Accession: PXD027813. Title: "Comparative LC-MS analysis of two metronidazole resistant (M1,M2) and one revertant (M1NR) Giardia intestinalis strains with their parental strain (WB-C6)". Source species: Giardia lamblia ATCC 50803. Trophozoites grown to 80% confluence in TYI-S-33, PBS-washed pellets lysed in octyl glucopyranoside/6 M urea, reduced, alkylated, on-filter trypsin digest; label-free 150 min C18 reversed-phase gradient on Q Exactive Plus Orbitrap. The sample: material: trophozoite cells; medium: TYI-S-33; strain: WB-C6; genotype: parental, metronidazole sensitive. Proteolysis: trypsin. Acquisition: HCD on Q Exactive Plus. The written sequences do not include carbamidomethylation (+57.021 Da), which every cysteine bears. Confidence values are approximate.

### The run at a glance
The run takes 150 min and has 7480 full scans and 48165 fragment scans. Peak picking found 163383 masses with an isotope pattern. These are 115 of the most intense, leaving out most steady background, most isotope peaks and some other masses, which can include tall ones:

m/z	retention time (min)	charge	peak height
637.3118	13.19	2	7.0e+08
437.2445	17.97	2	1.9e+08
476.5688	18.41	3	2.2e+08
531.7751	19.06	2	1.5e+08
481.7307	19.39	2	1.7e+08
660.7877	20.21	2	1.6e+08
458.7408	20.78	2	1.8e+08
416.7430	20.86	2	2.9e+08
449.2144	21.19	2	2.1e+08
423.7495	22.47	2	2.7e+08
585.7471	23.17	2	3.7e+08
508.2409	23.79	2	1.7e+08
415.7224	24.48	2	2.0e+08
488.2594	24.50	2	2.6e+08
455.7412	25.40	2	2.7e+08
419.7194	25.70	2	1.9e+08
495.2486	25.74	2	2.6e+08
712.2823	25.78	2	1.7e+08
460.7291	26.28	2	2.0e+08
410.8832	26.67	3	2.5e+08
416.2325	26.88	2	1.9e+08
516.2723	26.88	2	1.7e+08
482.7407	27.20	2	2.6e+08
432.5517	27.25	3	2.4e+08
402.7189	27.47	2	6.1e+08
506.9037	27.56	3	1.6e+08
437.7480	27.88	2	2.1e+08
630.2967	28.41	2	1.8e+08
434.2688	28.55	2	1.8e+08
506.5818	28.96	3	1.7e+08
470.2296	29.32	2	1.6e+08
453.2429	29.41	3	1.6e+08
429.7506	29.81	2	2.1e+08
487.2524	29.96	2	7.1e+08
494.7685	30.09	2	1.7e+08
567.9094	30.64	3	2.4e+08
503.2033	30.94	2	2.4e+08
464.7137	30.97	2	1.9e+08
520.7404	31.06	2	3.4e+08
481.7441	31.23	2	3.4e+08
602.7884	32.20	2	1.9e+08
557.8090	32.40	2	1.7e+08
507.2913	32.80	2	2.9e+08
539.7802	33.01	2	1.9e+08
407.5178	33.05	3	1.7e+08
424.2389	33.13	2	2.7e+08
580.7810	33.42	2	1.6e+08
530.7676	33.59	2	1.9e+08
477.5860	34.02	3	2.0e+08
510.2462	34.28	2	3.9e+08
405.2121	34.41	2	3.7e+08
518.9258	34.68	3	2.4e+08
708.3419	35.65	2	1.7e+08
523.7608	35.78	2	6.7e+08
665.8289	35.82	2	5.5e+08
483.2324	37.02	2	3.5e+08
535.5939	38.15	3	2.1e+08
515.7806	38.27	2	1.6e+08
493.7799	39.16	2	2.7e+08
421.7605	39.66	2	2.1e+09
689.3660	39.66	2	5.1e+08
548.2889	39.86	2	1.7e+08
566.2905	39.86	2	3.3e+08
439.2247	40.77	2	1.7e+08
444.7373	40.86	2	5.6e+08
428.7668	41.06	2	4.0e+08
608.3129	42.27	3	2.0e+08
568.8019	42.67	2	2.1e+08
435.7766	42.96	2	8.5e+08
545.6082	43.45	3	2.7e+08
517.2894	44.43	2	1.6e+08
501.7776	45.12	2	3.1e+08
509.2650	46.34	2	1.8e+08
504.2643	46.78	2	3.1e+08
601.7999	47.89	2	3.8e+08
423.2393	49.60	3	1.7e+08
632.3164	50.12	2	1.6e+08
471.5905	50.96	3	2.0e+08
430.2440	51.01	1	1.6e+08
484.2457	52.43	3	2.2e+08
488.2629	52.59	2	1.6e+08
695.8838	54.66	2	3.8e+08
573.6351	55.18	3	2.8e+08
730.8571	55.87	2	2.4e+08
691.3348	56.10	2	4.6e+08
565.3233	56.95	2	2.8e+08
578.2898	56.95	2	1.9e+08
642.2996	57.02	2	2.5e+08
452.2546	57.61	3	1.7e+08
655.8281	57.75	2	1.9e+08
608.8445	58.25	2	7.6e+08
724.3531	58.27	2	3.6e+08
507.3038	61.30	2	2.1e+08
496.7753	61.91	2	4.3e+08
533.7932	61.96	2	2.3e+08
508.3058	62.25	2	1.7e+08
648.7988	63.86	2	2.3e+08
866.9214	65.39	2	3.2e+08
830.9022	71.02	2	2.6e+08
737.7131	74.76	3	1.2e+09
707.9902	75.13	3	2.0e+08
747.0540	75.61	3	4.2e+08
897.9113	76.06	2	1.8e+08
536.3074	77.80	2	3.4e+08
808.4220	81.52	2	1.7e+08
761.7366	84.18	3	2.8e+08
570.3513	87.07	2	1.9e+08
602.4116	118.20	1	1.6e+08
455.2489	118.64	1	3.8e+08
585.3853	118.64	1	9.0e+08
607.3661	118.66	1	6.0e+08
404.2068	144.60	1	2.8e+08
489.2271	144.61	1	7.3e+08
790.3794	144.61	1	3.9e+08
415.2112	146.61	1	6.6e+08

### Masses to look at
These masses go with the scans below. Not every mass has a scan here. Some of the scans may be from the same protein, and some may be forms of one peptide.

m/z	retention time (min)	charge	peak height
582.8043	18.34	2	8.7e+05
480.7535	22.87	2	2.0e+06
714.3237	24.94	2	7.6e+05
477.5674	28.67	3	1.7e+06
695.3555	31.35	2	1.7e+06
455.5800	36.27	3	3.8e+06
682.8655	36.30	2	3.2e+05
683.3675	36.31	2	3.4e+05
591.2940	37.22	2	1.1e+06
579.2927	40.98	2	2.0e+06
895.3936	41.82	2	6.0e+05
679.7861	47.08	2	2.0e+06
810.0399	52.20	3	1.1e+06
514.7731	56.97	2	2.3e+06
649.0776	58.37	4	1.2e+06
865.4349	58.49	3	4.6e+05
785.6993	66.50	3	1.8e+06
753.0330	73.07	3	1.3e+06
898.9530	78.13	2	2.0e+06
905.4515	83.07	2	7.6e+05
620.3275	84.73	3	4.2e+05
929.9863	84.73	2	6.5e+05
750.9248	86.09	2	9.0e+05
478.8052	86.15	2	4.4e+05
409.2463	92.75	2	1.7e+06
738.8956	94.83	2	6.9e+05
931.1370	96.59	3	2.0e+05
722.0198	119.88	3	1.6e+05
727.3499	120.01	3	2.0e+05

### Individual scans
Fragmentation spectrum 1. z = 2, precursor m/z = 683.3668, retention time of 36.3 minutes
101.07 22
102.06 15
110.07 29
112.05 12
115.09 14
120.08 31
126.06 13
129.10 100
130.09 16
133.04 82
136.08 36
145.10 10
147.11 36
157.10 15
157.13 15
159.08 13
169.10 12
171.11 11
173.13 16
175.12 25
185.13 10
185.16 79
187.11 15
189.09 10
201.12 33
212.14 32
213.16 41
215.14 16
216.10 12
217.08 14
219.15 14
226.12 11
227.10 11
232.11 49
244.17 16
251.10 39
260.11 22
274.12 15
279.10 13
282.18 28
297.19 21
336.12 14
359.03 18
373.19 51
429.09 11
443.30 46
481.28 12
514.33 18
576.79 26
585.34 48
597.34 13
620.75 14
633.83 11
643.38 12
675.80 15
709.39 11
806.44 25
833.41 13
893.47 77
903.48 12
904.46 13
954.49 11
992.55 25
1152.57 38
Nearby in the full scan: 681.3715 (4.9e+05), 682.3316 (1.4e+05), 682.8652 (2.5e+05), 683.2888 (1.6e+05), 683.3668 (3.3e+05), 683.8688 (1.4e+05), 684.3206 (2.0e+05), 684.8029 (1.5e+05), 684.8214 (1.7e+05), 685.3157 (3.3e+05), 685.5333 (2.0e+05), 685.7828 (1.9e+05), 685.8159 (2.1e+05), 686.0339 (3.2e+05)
Leading candidate: VLCVSYEAPAKK with an M+1 precursor, 0.99
Protein: peptidylprolyl isomerase (GL50803_00101339, A8BHU4)
Peak annotations:
y1 147.11
y4 443.30
y5 514.33
y6 643.38
y7 806.44
y8 893.47
y9 992.55
y10 1152.57
y10^2 576.79
b2 213.16
b3 373.19
y1-H2O 129.10
y1-NH3 130.09
a2 185.16
PAK internal 297.19
E immonium 102.06
C(cam) immonium 133.04
Y immonium 136.08

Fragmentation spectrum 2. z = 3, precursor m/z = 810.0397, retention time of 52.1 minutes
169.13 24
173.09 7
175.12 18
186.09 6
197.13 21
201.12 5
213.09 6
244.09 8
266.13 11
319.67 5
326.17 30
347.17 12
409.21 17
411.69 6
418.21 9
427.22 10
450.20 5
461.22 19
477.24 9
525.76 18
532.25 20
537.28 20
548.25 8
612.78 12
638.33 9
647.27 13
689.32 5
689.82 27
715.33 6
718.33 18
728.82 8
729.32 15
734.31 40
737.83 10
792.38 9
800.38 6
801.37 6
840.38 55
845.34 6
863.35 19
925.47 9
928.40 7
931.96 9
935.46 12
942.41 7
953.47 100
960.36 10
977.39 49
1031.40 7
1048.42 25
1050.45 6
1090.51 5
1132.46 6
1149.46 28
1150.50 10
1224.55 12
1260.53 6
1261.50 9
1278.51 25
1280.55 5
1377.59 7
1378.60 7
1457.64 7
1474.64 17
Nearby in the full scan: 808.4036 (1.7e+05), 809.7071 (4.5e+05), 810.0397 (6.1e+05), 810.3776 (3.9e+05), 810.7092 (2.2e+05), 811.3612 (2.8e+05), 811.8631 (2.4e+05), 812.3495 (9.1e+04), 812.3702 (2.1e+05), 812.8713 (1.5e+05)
Leading candidate: HQSALTSDLPVETANESDNAGDR with an M+1 precursor, 0.99
Protein: GYF domain-containing protein (GL50803_0024485, A8BHE5)
Peak annotations:
y1 175.12
y3 347.17
y4 418.21
y5 532.25
y6 647.27
y7 734.31
y8 863.35
y9 977.39
y10 1048.42
y12 1278.51
y13 1377.59
y14 1474.64
y14^2 737.83
b2 266.13
b5 537.28
b6 638.33
b6^2 319.67
b8 840.38
b9 953.47
b9^2 477.24
b10^2 525.76
y8-H2O 845.34
y9-NH3 960.36
y10-NH3 1031.40
y11-NH3 1132.46
y12-H2O 1260.53
y12-NH3 1261.50
y14-H2O^2 728.82
y14-NH3^2 729.32
b8-H2O^2 411.69
b9-H2O 935.46
a9 925.47
PV-CO internal 169.13
TA internal 173.09
AN internal 186.09
PV internal 197.13
NE internal 244.09
DLP internal 326.17
PVET internal 427.22

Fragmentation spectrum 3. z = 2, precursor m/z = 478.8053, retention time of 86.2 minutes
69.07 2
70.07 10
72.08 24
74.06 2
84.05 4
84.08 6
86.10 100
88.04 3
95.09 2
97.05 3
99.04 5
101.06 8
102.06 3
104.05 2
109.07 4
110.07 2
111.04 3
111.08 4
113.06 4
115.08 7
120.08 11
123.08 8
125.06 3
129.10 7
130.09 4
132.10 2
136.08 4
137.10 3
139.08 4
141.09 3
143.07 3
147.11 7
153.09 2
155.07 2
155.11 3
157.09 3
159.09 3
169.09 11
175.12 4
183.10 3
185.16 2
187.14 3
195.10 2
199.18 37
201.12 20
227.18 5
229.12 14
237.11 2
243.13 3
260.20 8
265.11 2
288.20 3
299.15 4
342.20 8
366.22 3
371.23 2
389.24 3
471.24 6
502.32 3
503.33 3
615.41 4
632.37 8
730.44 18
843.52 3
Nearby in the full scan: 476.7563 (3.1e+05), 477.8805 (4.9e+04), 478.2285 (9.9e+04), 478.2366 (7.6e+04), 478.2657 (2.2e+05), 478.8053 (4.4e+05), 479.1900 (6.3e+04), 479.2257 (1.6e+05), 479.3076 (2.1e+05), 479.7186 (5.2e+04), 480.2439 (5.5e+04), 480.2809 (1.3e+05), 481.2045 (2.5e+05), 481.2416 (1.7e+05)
Leading candidate: LIDLLELK, 0.99
Protein: Chaperone protein DnaK HSP70 (GL50803_0014581, E2RTP2)
Peak annotations:
y1 147.11
y2 260.20
y3 389.24
y4 502.32
y5 615.41
y6 730.44
y7 843.52
b2 227.18
b3 342.20
y1-H2O 129.10
y1-NH3 130.09
y3-H2O 371.23
a2 199.18
ID-CO internal 201.12
ID internal 229.12
LE internal 243.13
DLLE internal 471.24
E-H2O immonium 84.05
K-NH3 immonium 84.08
L/I immonium 86.10
D immonium 88.04
E immonium 102.06

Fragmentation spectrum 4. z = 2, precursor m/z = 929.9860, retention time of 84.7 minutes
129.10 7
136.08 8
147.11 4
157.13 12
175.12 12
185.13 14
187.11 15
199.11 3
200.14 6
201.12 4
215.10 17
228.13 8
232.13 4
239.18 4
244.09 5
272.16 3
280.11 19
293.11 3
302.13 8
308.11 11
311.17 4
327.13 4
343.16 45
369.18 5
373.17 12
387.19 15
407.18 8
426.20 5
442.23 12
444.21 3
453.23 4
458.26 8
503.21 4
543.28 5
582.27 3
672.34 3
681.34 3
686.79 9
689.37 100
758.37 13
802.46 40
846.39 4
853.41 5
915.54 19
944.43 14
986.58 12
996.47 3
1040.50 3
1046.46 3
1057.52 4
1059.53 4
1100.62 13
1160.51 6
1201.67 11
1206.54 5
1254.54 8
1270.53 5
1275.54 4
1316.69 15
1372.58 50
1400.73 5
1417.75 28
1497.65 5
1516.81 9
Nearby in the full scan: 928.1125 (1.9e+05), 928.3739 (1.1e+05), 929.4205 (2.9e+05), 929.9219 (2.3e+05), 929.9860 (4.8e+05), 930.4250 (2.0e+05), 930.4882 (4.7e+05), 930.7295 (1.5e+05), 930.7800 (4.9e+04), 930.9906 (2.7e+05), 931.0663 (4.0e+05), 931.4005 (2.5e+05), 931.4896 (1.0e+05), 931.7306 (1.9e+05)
Leading candidate: DVQVTDTNAILPGNFVR, 0.99
Protein: Cilia- and flagella-associated protein 52 (GL50803_0015218, A8B754)
Peak annotations:
y1 175.12
y6 689.37
y7 802.46
y8 915.54
y9 986.58
y10 1100.62
y11 1201.67
y12 1316.69
y13 1417.75
y14 1516.81
b2 215.10
b3 343.16
b4 442.23
b5 543.28
b9 944.43
b10 1057.52
y6-NH3 672.34
b10-NH3 1040.50
a2 187.11
AI-CO internal 157.13
AI internal 185.13
VQ-CO internal 200.14
VT internal 201.12
VQ internal 228.13
QVTD internal 444.21

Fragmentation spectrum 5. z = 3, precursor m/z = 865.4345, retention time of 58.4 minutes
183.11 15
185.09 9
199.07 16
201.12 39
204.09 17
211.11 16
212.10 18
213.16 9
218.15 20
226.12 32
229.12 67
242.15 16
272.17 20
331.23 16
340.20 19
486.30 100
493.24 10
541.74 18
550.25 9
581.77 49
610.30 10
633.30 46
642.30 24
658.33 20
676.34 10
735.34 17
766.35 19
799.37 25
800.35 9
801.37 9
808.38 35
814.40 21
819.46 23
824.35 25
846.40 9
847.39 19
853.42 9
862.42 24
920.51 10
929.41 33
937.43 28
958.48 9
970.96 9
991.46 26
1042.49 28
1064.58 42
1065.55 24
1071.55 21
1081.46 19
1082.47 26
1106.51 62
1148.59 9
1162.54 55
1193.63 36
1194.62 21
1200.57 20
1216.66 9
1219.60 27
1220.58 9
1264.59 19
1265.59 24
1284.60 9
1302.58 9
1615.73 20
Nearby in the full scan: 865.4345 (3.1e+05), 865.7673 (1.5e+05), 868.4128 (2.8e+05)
Leading candidate: ALGGHTNDYLGTTVEGSTGYIPNKK with an M+1 precursor, 0.90
Protein: Cilia- and flagella-associated protein 52 (GL50803_0015218, A8B754)
Peak annotations:
y4 486.30
y7 819.46
y8 920.51
y10 1064.58
y11 1193.63
b3 242.15
b8 766.35
b9 929.41
b10 1042.49
b11^2 550.25
b12 1200.57
b7-H2O 633.30
b11-NH3 1082.47
b13-NH3 1284.60
b13-H2O^2 642.30
PNK internal 340.20

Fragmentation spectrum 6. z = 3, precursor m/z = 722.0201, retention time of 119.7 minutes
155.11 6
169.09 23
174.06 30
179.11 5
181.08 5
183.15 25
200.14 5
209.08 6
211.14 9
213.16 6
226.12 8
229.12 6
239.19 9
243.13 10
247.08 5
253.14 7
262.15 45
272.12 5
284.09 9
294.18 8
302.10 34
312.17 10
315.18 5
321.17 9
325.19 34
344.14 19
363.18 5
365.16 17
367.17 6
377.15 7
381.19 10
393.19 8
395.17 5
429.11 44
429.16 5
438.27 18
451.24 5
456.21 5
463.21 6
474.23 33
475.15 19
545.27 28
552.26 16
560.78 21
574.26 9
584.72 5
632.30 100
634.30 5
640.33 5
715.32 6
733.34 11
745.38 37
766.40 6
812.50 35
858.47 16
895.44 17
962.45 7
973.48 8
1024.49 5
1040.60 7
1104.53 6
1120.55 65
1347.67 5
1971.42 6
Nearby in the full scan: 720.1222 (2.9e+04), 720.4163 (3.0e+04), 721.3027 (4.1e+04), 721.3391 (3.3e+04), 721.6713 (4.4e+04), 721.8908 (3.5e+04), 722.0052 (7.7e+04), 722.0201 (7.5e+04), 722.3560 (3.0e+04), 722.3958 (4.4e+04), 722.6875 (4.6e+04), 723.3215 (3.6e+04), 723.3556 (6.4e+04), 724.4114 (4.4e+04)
Leading candidate: STTASDAVLDVMDLISAPDSR, 0.90
Protein: GYF domain-containing protein (GL50803_0024485, A8BHE5)
Peak annotations:
y2 262.15
y4 474.23
y5 545.27
y6 632.30
y7 745.38
y8 858.47
y9 973.48
y10 1104.53
b8 733.34
b3-H2O 272.12
b8-H2O 715.32

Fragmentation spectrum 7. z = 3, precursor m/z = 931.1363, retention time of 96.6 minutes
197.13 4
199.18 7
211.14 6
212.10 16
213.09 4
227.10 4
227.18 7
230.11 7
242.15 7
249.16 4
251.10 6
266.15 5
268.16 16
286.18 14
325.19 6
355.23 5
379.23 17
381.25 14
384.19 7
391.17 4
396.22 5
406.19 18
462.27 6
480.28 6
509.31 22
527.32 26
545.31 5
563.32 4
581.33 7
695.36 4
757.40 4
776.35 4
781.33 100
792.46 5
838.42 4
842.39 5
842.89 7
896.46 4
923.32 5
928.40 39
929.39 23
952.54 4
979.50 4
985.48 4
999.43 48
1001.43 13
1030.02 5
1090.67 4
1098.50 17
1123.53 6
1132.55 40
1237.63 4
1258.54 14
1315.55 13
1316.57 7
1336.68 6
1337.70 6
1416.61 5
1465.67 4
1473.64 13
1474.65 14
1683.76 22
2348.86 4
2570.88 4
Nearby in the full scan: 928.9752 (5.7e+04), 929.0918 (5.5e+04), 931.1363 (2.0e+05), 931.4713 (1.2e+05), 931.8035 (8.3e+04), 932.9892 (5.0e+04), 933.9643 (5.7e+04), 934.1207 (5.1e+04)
Leading candidate: LLQTAPPAITTPLGTGCVAFPYDCAR with an M+1 precursor, 0.99
Protein: Cilia- and flagella-associated protein 52 (GL50803_0015218, A8B754)
Peak annotations:
y3 406.19
y6 781.33
y6^2 391.17
y7 928.40
y8 999.43
y9 1098.50
y10 1258.54
y11 1315.55
y12 1416.61
y13 1473.64
y15 1683.76
y15^2 842.39
y21^2 1132.55
b2 227.18
b3 355.23
b5 527.32
b8 792.46
y21-H2O^2 1123.53
b5-H2O 509.31
a2 199.18
PL internal 211.14
QT-H2O internal 212.10
QT internal 230.11
LQ internal 242.15
APP internal 266.15
PLG internal 268.16
AIT internal 286.18
PPAI internal 379.23
PPAIT internal 480.28
PPAITT internal 581.33
y15^2 iso1 842.89
y13 iso1 1474.65

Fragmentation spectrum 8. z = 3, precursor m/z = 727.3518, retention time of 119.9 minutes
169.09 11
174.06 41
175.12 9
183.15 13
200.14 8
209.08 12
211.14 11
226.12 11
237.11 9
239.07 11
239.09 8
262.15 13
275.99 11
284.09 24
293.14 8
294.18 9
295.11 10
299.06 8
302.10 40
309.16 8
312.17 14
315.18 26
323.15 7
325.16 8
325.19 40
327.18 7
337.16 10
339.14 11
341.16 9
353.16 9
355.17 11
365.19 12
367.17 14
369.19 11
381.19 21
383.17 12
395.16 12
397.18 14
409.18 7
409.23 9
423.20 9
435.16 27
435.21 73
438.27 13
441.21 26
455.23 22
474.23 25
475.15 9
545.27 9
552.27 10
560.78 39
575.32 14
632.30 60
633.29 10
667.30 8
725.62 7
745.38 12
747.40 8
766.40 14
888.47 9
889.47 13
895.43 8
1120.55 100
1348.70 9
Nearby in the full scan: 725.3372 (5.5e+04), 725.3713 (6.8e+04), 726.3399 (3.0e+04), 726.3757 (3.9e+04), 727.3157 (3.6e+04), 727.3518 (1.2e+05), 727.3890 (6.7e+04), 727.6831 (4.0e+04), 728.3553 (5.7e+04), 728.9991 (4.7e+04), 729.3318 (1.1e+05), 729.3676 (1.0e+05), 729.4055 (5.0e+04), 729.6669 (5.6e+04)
Against scan 6, the neutral mass is about 16.00 Da heavier. Shared peaks include scan 6's y2, y4, y5, y6 and y7. Shifted by that mass: that scan's y10 to 1120.55.
Leading candidate: STTASDAVLDVM(ox)DLISAPDSR, 0.90
Protein: GYF domain-containing protein (GL50803_0024485, A8BHE5)
Peak annotations:
y1 175.12
y2 262.15
y4 474.23
y5 545.27
y6 632.30
y7 745.38
y10 1120.55
y10^2 560.78

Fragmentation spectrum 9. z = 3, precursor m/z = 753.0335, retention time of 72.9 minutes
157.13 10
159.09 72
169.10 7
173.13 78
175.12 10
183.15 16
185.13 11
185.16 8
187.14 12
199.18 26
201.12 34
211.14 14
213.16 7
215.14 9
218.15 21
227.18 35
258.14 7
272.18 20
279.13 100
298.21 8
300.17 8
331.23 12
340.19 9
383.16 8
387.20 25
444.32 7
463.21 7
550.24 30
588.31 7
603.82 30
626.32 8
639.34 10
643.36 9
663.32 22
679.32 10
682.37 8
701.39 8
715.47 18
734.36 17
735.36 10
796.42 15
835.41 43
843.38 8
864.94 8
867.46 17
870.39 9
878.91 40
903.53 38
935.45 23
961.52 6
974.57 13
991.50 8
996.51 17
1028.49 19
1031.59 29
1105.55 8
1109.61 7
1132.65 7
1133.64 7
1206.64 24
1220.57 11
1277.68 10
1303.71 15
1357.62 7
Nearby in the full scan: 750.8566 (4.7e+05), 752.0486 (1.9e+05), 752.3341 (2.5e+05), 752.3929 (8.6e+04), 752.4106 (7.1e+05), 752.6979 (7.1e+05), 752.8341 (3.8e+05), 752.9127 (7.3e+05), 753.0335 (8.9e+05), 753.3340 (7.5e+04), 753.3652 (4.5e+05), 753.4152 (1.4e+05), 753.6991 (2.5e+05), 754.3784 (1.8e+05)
Leading candidate: SLWIAEQAHDNGVTALSQCR with an M+1 precursor, 0.99
Protein: Cilia- and flagella-associated protein 52 (GL50803_0015218, A8B754)
Peak annotations:
y1 175.12
y3 463.21
y4 550.24
y5 663.32
y6 734.36
y7 835.41
y9 991.50
y10 1105.55
y11 1220.57
y12 1357.62
y12^2 679.32
y15^2 843.38
y16^2 878.91
y17^2 935.45
y18^2 1028.49
b2 201.12
b3 387.20
y16-NH3^2 870.39
a2 173.13
IA-CO internal 157.13
IA internal 185.13
GVT internal 258.14
LW-CO internal 272.18
LW internal 300.17
W immonium 159.09

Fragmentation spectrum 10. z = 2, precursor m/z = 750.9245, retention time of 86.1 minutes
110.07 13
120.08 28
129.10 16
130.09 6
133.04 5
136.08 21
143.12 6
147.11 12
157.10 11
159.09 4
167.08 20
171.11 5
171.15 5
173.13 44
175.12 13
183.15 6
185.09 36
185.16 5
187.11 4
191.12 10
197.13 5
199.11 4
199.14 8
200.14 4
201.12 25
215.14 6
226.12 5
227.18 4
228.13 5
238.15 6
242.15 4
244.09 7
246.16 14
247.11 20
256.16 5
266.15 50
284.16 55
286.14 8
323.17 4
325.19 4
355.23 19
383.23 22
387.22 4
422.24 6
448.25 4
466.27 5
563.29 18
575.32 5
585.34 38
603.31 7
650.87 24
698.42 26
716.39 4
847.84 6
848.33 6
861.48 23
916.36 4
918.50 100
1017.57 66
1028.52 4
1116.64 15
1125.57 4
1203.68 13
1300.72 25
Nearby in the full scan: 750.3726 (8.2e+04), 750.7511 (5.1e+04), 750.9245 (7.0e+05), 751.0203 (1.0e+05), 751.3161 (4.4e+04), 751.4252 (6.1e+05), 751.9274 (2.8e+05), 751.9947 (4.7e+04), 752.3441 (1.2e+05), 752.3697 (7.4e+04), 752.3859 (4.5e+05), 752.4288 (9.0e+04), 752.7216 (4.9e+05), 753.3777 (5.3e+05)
Leading candidate: TVPSVVGYLPLEAR, 0.99
Protein: Chaperone protein DnaK HSP70 (GL50803_0014581, E2RTP2)
Peak annotations:
y1 175.12
y2 246.16
y5 585.34
y6 698.42
y7 861.48
y8 918.50
y9 1017.57
y10 1116.64
y11 1203.68
y12 1300.72
y12^2 650.87
b2 201.12
y7-H2O^2 422.24
b5-H2O 466.27
a2 173.13
VG-CO internal 129.10
VG internal 157.10
PS-H2O internal 167.08
VV-CO internal 171.15
PS internal 185.09
SV internal 187.11
VP internal 197.13
VV internal 199.14
VVG internal 256.16
VPS-H2O internal 266.15
VPS internal 284.16
VPSV internal 383.23
PSVVGY internal 603.31
Y immonium 136.08

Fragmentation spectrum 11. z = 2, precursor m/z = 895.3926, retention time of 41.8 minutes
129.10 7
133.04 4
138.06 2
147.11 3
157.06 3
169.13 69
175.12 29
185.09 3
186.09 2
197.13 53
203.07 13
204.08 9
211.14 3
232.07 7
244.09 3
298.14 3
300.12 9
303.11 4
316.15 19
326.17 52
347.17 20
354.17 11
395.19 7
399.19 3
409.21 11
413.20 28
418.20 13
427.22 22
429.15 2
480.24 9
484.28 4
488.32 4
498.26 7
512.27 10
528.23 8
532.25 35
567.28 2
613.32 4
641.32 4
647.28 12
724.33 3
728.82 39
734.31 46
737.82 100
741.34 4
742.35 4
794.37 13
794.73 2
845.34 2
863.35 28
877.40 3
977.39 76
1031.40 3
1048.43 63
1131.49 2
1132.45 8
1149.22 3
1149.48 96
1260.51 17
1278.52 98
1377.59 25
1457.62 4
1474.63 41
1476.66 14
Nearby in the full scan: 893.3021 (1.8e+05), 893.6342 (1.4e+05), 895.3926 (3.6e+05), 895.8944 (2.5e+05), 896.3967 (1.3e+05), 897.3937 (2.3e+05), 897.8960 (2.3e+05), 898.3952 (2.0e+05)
Leading candidate: SDLPVETANESDNAGDR, 0.99
Protein: GYF domain-containing protein (GL50803_0024485, A8BHE5)
Peak annotations:
y1 175.12
y3 347.17
y4 418.20
y5 532.25
y6 647.28
y7 734.31
y8 863.35
y9 977.39
y10 1048.43
y11 1149.48
y12 1278.52
y13 1377.59
y14 1474.63
y14^2 737.82
y15^2 794.37
b2 203.07
b3 316.15
b4 413.20
b5 512.27
b6 641.32
y8-H2O 845.34
y10-NH3 1031.40
y11-NH3 1132.45
y12-H2O 1260.51
y14-NH3 1457.62
y14-H2O^2 728.82
b3-H2O 298.14
b4-H2O 395.19
a5 484.28
a6 613.32
PV-CO internal 169.13
AN internal 186.09
PV internal 197.13
LP internal 211.14
NE internal 244.09
DLP internal 326.17
PVET internal 427.22
PVETA internal 498.26

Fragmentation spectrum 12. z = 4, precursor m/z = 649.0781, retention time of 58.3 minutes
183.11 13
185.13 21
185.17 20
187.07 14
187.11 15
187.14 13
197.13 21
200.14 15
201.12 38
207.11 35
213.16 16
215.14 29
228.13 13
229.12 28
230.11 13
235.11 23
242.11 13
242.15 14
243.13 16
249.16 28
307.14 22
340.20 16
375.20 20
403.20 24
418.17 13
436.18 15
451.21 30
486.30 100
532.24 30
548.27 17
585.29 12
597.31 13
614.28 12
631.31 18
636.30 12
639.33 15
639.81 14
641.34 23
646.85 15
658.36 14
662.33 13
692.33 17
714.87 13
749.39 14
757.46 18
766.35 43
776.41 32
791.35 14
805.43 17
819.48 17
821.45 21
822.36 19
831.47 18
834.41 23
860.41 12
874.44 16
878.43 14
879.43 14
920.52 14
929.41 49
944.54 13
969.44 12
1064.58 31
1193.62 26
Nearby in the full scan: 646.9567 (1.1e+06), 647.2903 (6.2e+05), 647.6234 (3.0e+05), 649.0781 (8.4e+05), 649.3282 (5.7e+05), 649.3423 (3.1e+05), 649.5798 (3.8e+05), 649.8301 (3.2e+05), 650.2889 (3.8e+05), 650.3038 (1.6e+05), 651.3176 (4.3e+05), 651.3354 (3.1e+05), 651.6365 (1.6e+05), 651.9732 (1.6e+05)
Leading candidate: ALGGHTNDYLGTTVEGSTGYIPNKK, 0.90
Protein: Cilia- and flagella-associated protein 52 (GL50803_0015218, A8B754)
Peak annotations:
y4 486.30
y7 819.48
y8 920.52
y10 1064.58
y11 1193.62
y11^2 597.31
y12^2 646.85
y15^2 776.41
b2 185.13
b3 242.15
b8 766.35
b9 929.41
b14-NH3^2 692.33
LGG internal 228.13
PNK internal 340.20

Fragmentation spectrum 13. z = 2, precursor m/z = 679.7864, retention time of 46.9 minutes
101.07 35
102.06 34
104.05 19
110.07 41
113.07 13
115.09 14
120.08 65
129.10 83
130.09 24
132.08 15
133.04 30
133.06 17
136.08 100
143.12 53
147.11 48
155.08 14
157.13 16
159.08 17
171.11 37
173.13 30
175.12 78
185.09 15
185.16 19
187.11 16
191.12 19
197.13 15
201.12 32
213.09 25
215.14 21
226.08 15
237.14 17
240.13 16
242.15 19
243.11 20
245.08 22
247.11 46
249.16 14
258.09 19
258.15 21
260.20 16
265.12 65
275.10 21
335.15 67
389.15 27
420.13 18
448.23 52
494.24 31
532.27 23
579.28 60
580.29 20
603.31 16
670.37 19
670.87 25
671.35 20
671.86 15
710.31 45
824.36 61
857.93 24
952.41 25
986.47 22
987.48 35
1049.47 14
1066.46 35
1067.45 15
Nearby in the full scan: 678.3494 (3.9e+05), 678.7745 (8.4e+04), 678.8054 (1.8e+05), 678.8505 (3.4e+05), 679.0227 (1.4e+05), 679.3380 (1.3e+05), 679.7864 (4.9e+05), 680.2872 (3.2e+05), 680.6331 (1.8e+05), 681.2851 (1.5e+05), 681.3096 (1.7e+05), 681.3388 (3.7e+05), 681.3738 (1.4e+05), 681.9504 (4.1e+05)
Leading candidate: EYNQNMMICR, 0.99
Protein: 50S ribosomal protein L40e (GL50803_005665, A8BXE1)
Peak annotations:
y1 175.12
y2 335.15
y3 448.23
y4 579.28
y5 710.31
y6 824.36
y8 1066.46
b2-H2O 275.10
b3-H2O 389.15
a1 102.06
a2 265.12
Q immonium 101.07
M immonium 104.05
C(cam) immonium 133.04
Y immonium 136.08

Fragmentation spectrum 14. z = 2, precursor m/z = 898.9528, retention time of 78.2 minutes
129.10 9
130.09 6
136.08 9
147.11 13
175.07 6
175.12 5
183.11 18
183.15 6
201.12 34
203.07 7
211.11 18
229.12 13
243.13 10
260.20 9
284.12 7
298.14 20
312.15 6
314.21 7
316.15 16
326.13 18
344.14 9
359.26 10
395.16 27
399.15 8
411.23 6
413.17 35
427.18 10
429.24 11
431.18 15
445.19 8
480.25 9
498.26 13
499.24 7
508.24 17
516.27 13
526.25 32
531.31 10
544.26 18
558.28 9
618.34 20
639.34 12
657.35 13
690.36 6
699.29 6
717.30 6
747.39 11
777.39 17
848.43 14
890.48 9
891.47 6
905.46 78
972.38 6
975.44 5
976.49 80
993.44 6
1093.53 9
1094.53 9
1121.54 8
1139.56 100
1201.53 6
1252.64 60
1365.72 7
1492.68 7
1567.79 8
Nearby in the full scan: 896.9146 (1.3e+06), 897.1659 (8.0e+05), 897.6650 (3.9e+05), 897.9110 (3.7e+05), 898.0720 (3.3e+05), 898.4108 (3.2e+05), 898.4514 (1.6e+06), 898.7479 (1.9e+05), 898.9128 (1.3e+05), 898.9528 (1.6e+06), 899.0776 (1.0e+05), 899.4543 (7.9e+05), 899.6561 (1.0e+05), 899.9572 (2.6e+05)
Leading candidate: EVDSLLYAGTESGDVIK with an M+1 precursor, 0.99
Protein: Cilia- and flagella-associated protein 52 (GL50803_0015218, A8B754)
Peak annotations:
y1 147.11
y2 260.20
y3 359.26
y5 531.31
y6 618.34
y7 747.39
y8 848.43
y9 905.46
y10 976.49
y11 1139.56
y12 1252.64
y13 1365.72
y15 1567.79
b2 229.12
b3 344.14
b4 431.18
b5 544.26
b6 657.35
y1-H2O 129.10
y1-NH3 130.09
y11-H2O 1121.54
b2-H2O 211.11
b3-H2O 326.13
b4-H2O 413.17
b5-H2O 526.25
b6-H2O 639.34
a2 201.12
a3 316.15
a5 516.27
DS-CO internal 175.07
DS internal 203.07
SLL internal 314.21
DSLL internal 429.24
Y immonium 136.08

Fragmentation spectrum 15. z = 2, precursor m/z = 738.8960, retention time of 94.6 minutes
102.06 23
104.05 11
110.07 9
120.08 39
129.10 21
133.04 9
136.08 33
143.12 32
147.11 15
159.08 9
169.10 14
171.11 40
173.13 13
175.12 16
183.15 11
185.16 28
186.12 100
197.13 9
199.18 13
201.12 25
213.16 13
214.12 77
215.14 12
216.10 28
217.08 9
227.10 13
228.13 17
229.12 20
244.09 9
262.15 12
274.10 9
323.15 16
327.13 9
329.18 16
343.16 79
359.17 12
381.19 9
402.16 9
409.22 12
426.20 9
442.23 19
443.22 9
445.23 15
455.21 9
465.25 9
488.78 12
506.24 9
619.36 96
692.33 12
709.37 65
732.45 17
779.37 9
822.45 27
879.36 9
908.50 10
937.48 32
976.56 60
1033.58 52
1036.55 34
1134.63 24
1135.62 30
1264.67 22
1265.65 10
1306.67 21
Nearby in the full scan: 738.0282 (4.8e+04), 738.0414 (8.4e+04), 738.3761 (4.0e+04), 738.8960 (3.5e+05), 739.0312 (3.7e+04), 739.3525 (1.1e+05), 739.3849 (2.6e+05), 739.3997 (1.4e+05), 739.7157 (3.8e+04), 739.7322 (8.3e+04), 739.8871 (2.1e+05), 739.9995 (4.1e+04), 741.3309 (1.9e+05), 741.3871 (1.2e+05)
Leading candidate: VAGDTGPFLPLFSR, 0.99
Protein: GYF domain-containing protein (GL50803_0024485, A8BHE5)
Peak annotations:
y1 175.12
y2 262.15
y3 409.22
y5 619.36
y8 976.56
y8^2 488.78
y9 1033.58
y10 1134.63
y12 1306.67
b2 171.11
b3 228.13
b4 343.16
b5-H2O 426.20
b10-H2O 937.48
a2 143.12
AGD internal 244.09
GDT internal 274.10
F immonium 120.08

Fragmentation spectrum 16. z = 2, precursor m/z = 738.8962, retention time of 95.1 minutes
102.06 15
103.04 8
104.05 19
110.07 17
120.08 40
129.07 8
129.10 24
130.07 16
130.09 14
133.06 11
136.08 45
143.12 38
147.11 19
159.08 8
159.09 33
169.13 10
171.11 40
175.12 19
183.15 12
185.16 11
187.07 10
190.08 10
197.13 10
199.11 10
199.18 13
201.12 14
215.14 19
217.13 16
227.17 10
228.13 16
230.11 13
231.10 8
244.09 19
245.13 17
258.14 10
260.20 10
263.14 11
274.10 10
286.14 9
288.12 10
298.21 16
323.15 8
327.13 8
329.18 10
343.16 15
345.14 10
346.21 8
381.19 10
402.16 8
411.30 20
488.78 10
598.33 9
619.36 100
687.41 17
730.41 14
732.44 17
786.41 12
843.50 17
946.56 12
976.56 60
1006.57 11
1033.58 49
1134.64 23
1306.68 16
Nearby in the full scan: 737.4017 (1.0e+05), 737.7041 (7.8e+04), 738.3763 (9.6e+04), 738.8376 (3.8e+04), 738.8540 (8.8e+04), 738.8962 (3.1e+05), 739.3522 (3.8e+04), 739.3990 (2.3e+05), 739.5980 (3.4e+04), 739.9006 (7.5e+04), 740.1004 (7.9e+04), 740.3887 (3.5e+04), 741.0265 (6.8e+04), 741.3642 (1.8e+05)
The same precursor as scan 15. Shared peaks include that scan's b4, y1, y5, y8, y8^2, y9, y10 and y12.
Leading candidate: VAGDTGPFLPLFSR, 0.99
Protein: GYF domain-containing protein (GL50803_0024485, A8BHE5)
Peak annotations:
y1 175.12
y5 619.36
y6 732.44
y8 976.56
y8^2 488.78
y9 1033.58
y10 1134.64
y12 1306.68
b2 171.11
b3 228.13
b4 343.16
a2 143.12
AG internal 129.07
TG internal 159.08
PF-CO internal 217.13
AGD internal 244.09
PF internal 245.13
GDT internal 274.10
AGDT internal 345.14
F immonium 120.08

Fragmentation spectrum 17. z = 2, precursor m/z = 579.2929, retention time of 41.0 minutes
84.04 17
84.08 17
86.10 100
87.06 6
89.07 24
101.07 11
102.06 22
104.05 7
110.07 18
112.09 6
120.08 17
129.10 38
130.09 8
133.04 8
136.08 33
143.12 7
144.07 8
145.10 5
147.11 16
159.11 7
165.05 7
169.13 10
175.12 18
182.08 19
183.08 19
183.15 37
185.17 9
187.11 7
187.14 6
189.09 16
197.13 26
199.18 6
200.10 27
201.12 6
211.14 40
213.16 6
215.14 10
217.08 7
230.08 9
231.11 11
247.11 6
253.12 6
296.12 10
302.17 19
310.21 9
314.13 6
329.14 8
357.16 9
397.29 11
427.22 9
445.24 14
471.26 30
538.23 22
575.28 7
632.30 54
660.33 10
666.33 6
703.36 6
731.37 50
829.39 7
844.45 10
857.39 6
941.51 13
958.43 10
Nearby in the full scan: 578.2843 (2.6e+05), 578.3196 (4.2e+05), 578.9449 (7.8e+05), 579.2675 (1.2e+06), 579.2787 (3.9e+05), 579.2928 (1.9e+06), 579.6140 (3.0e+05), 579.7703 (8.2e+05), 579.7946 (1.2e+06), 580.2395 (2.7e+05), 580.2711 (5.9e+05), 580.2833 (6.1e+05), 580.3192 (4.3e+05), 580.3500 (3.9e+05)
Leading candidate: DTPLVGAEAER, 0.99
Protein: Chaperone protein DnaK HSP70 (GL50803_0014581, E2RTP2)
Peak annotations:
y1 175.12
y5 575.28
y6 632.30
y7 731.37
y8 844.45
y9 941.51
y9^2 471.26
b2 217.08
b3 314.13
b4 427.22
b3-H2O 296.12
a2 189.09
PLV internal 310.21
GAEA internal 329.14
E-H2O immonium 84.04
L/I immonium 86.10
E immonium 102.06
R-NH3 immonium 112.09

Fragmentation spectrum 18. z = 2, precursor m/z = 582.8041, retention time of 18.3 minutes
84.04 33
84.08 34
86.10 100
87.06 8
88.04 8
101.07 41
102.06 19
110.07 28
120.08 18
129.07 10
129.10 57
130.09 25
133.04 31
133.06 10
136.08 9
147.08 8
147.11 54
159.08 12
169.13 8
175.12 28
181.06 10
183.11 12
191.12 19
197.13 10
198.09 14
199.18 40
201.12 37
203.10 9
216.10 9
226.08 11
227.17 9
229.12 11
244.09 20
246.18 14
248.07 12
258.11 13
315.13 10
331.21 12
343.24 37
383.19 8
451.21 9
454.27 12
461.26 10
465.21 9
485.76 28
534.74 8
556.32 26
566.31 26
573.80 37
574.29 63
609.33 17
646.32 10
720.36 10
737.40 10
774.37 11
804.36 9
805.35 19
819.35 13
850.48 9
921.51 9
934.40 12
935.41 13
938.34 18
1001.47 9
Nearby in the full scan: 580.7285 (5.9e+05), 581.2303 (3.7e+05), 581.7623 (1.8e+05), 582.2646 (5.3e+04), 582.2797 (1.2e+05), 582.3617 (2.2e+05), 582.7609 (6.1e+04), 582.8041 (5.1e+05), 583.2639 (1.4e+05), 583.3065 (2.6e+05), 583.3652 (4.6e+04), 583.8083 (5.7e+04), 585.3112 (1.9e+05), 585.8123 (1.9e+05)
Leading candidate: QDALQHEPVK, 0.99
Protein: Cilia- and flagella-associated protein 52 (GL50803_0015218, A8B754)
Peak annotations:
y1 147.11
y2 246.18
y3 343.24
y5 609.33
y6 737.40
y7 850.48
y8 921.51
y8^2 461.26
b2 244.09
b3 315.13
y1-H2O 129.10
y1-NH3 130.09
y4-H2O 454.27
y6-NH3 720.36
b2-H2O 226.08
b7-H2O 804.36
b7-NH3 805.35
b8-H2O^2 451.21
b9-NH3 1001.47
a1 101.07
a2 216.10
precursor-H2O^2 573.80
precursor-NH3^2 574.29
PV-CO internal 169.13
PV internal 197.13
E-H2O immonium 84.04
K-NH3 immonium 84.08
L/I immonium 86.10
D immonium 88.04
E immonium 102.06
H immonium 110.07

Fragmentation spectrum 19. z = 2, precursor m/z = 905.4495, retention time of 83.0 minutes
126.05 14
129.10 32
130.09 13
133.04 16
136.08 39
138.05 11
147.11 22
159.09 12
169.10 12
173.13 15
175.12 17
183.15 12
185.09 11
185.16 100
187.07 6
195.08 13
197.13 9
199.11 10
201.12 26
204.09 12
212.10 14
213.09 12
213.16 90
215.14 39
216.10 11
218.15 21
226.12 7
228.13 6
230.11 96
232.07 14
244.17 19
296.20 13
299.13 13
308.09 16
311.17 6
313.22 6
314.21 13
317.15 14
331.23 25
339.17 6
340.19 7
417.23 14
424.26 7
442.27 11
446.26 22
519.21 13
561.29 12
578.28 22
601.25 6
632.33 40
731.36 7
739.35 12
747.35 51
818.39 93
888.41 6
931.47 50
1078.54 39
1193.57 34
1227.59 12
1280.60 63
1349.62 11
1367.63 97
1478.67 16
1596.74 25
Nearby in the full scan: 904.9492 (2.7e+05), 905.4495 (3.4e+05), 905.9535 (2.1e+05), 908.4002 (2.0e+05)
Leading candidate: LVTQSSDFLADADDLAK with an M+1 precursor, 0.99
Protein: Chaperone protein DnaK HSP70 (GL50803_0014581, E2RTP2)
Peak annotations:
y1 147.11
y2 218.15
y3 331.23
y4 446.26
y5 561.29
y6 632.33
y7 747.35
y8 818.39
y9 931.47
y10 1078.54
y11 1193.57
y12 1280.60
y13 1367.63
y15 1596.74
b2 213.16
b3 314.21
b4 442.27
b7 731.36
b14 1478.67
y1-H2O 129.10
y1-NH3 130.09
y2-NH3 201.12
y3-H2O 313.22
y13-H2O 1349.62
y14-H2O^2 739.35
b3-H2O 296.20
b4-H2O 424.26
a2 185.16
AD internal 187.07
TQ-H2O internal 212.10
QS internal 216.10
TQ internal 230.11
TQS-H2O internal 299.13
TQS internal 317.15

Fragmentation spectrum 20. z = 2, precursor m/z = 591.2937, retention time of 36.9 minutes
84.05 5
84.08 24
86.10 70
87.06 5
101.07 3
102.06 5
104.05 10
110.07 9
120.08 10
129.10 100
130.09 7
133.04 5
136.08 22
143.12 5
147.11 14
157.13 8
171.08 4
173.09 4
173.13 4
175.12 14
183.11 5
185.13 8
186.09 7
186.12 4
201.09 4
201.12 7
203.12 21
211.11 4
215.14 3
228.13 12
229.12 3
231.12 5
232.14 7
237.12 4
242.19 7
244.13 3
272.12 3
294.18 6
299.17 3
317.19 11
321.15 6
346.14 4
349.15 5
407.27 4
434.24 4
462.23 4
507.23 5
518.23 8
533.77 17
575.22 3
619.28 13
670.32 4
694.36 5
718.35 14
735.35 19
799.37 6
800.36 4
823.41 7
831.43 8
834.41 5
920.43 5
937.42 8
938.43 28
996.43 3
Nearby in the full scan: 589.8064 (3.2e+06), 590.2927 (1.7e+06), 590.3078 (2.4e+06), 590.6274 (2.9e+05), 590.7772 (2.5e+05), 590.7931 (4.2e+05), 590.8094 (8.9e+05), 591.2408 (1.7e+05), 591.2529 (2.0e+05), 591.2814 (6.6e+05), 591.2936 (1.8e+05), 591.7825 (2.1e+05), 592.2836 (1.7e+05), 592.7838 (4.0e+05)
Leading candidate: GGAYLVTGGGDGR with an M+2 precursor, 0.99
Protein: Cilia- and flagella-associated protein 52 (GL50803_0015218, A8B754)
Peak annotations:
y1 175.12
y2 232.14
y6 518.23
y7 619.28
y8 718.35
y9 831.43
b3 186.09
b4 349.15
b5 462.23
a2 87.06
a4 321.15
a5 434.24
L/I immonium 86.10
Y immonium 136.08

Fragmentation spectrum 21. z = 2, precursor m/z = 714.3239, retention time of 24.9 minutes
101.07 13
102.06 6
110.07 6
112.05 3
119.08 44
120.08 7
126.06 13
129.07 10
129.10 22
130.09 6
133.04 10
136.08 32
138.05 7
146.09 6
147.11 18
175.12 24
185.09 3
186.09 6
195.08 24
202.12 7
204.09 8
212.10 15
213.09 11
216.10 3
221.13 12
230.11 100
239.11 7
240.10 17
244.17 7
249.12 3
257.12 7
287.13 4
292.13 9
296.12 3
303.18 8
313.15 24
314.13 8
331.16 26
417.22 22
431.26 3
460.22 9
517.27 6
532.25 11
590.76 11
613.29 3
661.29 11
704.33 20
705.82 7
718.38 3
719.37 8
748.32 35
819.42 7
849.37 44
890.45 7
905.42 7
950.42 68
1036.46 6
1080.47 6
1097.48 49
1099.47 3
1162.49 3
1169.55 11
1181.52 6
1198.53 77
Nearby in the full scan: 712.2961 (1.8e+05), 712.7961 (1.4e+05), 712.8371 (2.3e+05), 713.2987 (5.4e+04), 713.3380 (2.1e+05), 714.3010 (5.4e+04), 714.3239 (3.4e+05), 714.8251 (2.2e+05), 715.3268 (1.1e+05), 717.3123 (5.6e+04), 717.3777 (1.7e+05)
Leading candidate: TQTFTTSEDNQR, 0.99
Protein: Chaperone protein DnaK HSP70 (GL50803_0014581, E2RTP2)
Peak annotations:
y1 175.12
y2 303.18
y3 417.22
y4 532.25
y5 661.29
y6 748.32
y7 849.37
y8 950.42
y9 1097.48
y10 1198.53
b2 230.11
b3 331.16
y9-NH3 1080.47
y10-NH3 1181.52
y10-H2O^2 590.76
b2-H2O 212.10
b2-NH3 213.09
b3-H2O 313.15
b3-NH3 314.13
b4-H2O 460.22
a2 202.12
precursor-NH3^2 705.82
TF-CO internal 221.13
TF internal 249.12
Q immonium 101.07
E immonium 102.06
F immonium 120.08

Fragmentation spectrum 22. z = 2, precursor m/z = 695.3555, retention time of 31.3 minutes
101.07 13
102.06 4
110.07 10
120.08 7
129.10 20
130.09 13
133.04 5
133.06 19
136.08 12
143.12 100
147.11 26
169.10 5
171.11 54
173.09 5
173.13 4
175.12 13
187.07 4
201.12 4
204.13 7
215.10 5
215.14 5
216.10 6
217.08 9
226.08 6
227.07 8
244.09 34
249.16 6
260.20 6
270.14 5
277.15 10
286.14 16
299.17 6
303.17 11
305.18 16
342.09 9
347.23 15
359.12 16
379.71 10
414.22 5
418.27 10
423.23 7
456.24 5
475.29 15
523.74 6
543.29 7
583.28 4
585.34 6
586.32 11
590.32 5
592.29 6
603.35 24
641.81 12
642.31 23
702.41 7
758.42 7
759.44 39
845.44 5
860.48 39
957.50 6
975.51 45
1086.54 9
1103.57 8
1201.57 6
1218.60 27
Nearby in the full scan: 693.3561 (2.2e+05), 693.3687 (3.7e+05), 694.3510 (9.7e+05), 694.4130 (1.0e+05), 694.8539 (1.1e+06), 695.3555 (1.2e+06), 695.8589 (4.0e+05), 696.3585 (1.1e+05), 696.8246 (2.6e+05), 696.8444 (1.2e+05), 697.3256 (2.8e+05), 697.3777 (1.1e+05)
Leading candidate: AVDQDTGVQQSIK with an M+1 precursor, 0.99
Protein: Chaperone protein DnaK HSP70 (GL50803_0014581, E2RTP2)
Peak annotations:
y1 147.11
y2 260.20
y3 347.23
y4 475.29
y5 603.35
y6 702.41
y7 759.44
y8 860.48
y9 975.51
y10 1103.57
y11 1218.60
b2 171.11
b3 286.14
y1-H2O 129.10
y1-NH3 130.09
y5-H2O 585.34
y5-NH3 586.32
y9-H2O 957.50
y10-NH3 1086.54
y10-H2O^2 543.29
y11-NH3 1201.57
a2 143.12
SI-CO internal 173.13
SI internal 201.12
VD internal 215.10
QS internal 216.10
DT internal 217.08
DQ internal 244.09
DQD internal 359.12
Q immonium 101.07

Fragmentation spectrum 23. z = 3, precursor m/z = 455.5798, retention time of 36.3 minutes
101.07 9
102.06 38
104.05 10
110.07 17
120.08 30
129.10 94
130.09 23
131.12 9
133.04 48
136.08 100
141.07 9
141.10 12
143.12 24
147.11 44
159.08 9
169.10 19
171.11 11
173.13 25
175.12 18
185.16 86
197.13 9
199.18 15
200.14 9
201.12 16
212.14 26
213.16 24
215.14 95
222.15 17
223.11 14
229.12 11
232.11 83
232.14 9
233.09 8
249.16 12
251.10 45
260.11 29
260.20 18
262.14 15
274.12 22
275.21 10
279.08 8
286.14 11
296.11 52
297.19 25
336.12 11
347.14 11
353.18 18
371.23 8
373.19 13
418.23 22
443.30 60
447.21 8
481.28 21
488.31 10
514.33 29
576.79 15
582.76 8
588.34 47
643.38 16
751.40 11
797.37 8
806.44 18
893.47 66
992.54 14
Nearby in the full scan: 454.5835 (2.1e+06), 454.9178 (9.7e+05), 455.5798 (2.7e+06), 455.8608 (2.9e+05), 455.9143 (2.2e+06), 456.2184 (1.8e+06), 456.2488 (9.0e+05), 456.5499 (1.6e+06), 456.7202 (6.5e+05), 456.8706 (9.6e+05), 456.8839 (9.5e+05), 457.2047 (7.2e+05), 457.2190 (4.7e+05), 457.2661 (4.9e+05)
Leading candidate: VLCVSYEAPAKK, 0.99
Protein: peptidylprolyl isomerase (GL50803_00101339, A8BHU4)
Peak annotations:
y1 147.11
y2 275.21
y4 443.30
y4^2 222.15
y5 514.33
y6 643.38
y7 806.44
y8 893.47
y9 992.54
y10^2 576.79
b2 213.16
b3 373.19
y1-H2O 129.10
y1-NH3 130.09
y5-NH3^2 249.16
a2 185.16
PAK internal 297.19
CVS internal 347.14
E immonium 102.06
C(cam) immonium 133.04
Y immonium 136.08

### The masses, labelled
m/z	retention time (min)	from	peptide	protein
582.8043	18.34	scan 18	QDALQHEPVK	Cilia- and flagella-associated protein 52 (A8B754)
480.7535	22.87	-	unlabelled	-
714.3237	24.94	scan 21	TQTFTTSEDNQR	Chaperone protein DnaK HSP70 (E2RTP2)
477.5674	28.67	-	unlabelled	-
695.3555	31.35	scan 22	AVDQDTGVQQSIK with an M+1 precursor	Chaperone protein DnaK HSP70 (E2RTP2)
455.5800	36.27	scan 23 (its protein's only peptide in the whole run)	VLCVSYEAPAKK	peptidylprolyl isomerase (A8BHU4) (rests on one peptide)
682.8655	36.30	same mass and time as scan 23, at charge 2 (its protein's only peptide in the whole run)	VLCVSYEAPAKK	peptidylprolyl isomerase (A8BHU4) (rests on one peptide)
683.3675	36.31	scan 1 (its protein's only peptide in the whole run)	VLCVSYEAPAKK with an M+1 precursor	peptidylprolyl isomerase (A8BHU4) (rests on one peptide)
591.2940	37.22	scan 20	GGAYLVTGGGDGR with an M+2 precursor	Cilia- and flagella-associated protein 52 (A8B754)
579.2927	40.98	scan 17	DTPLVGAEAER	Chaperone protein DnaK HSP70 (E2RTP2)
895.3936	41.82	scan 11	SDLPVETANESDNAGDR	GYF domain-containing protein (A8BHE5)
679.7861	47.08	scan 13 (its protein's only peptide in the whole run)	EYNQNMMICR	50S ribosomal protein L40e (A8BXE1) (rests on one peptide)
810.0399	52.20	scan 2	HQSALTSDLPVETANESDNAGDR with an M+1 precursor	GYF domain-containing protein (A8BHE5)
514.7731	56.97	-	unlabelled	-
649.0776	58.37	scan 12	ALGGHTNDYLGTTVEGSTGYIPNKK	Cilia- and flagella-associated protein 52 (A8B754)
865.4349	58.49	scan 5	ALGGHTNDYLGTTVEGSTGYIPNKK with an M+1 precursor	Cilia- and flagella-associated protein 52 (A8B754)
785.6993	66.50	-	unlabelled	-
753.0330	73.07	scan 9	SLWIAEQAHDNGVTALSQCR with an M+1 precursor	Cilia- and flagella-associated protein 52 (A8B754)
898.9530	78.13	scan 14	EVDSLLYAGTESGDVIK with an M+1 precursor	Cilia- and flagella-associated protein 52 (A8B754)
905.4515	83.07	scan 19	LVTQSSDFLADADDLAK with an M+1 precursor	Chaperone protein DnaK HSP70 (E2RTP2)
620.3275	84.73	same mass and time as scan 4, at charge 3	DVQVTDTNAILPGNFVR	Cilia- and flagella-associated protein 52 (A8B754)
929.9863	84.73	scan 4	DVQVTDTNAILPGNFVR	Cilia- and flagella-associated protein 52 (A8B754)
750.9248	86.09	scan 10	TVPSVVGYLPLEAR	Chaperone protein DnaK HSP70 (E2RTP2)
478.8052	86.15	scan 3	LIDLLELK	Chaperone protein DnaK HSP70 (E2RTP2)
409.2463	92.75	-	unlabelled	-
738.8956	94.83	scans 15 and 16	VAGDTGPFLPLFSR	GYF domain-containing protein (A8BHE5)
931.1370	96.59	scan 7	LLQTAPPAITTPLGTGCVAFPYDCAR with an M+1 precursor	Cilia- and flagella-associated protein 52 (A8B754)
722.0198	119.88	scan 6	STTASDAVLDVMDLISAPDSR	GYF domain-containing protein (A8BHE5)
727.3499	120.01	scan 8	STTASDAVLDVM(ox)DLISAPDSR	GYF domain-containing protein (A8BHE5)

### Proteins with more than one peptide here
- Scans 2, 6, 8, 11, 15 and 16: 4 peptides of GYF domain-containing protein (GL50803_0024485, A8BHE5). These scans cover residues 131-151, 160-182 and 346-359 of its 381 residues.
- Scans 3, 10, 17, 19, 21 and 22: 6 peptides of Chaperone protein DnaK HSP70 (GL50803_0014581, E2RTP2). These scans cover residues 39-63, 446-457, 511-523, 590-606 and 609-616 of its 640 residues.
- Scans 4, 5, 7, 9, 12, 14, 18 and 20: 7 peptides of Cilia- and flagella-associated protein 52 (GL50803_0015218, A8B754). These scans cover residues 92-116, 136-152, 308-324, 471-496, 558-590 and 652-661 of its 787 residues.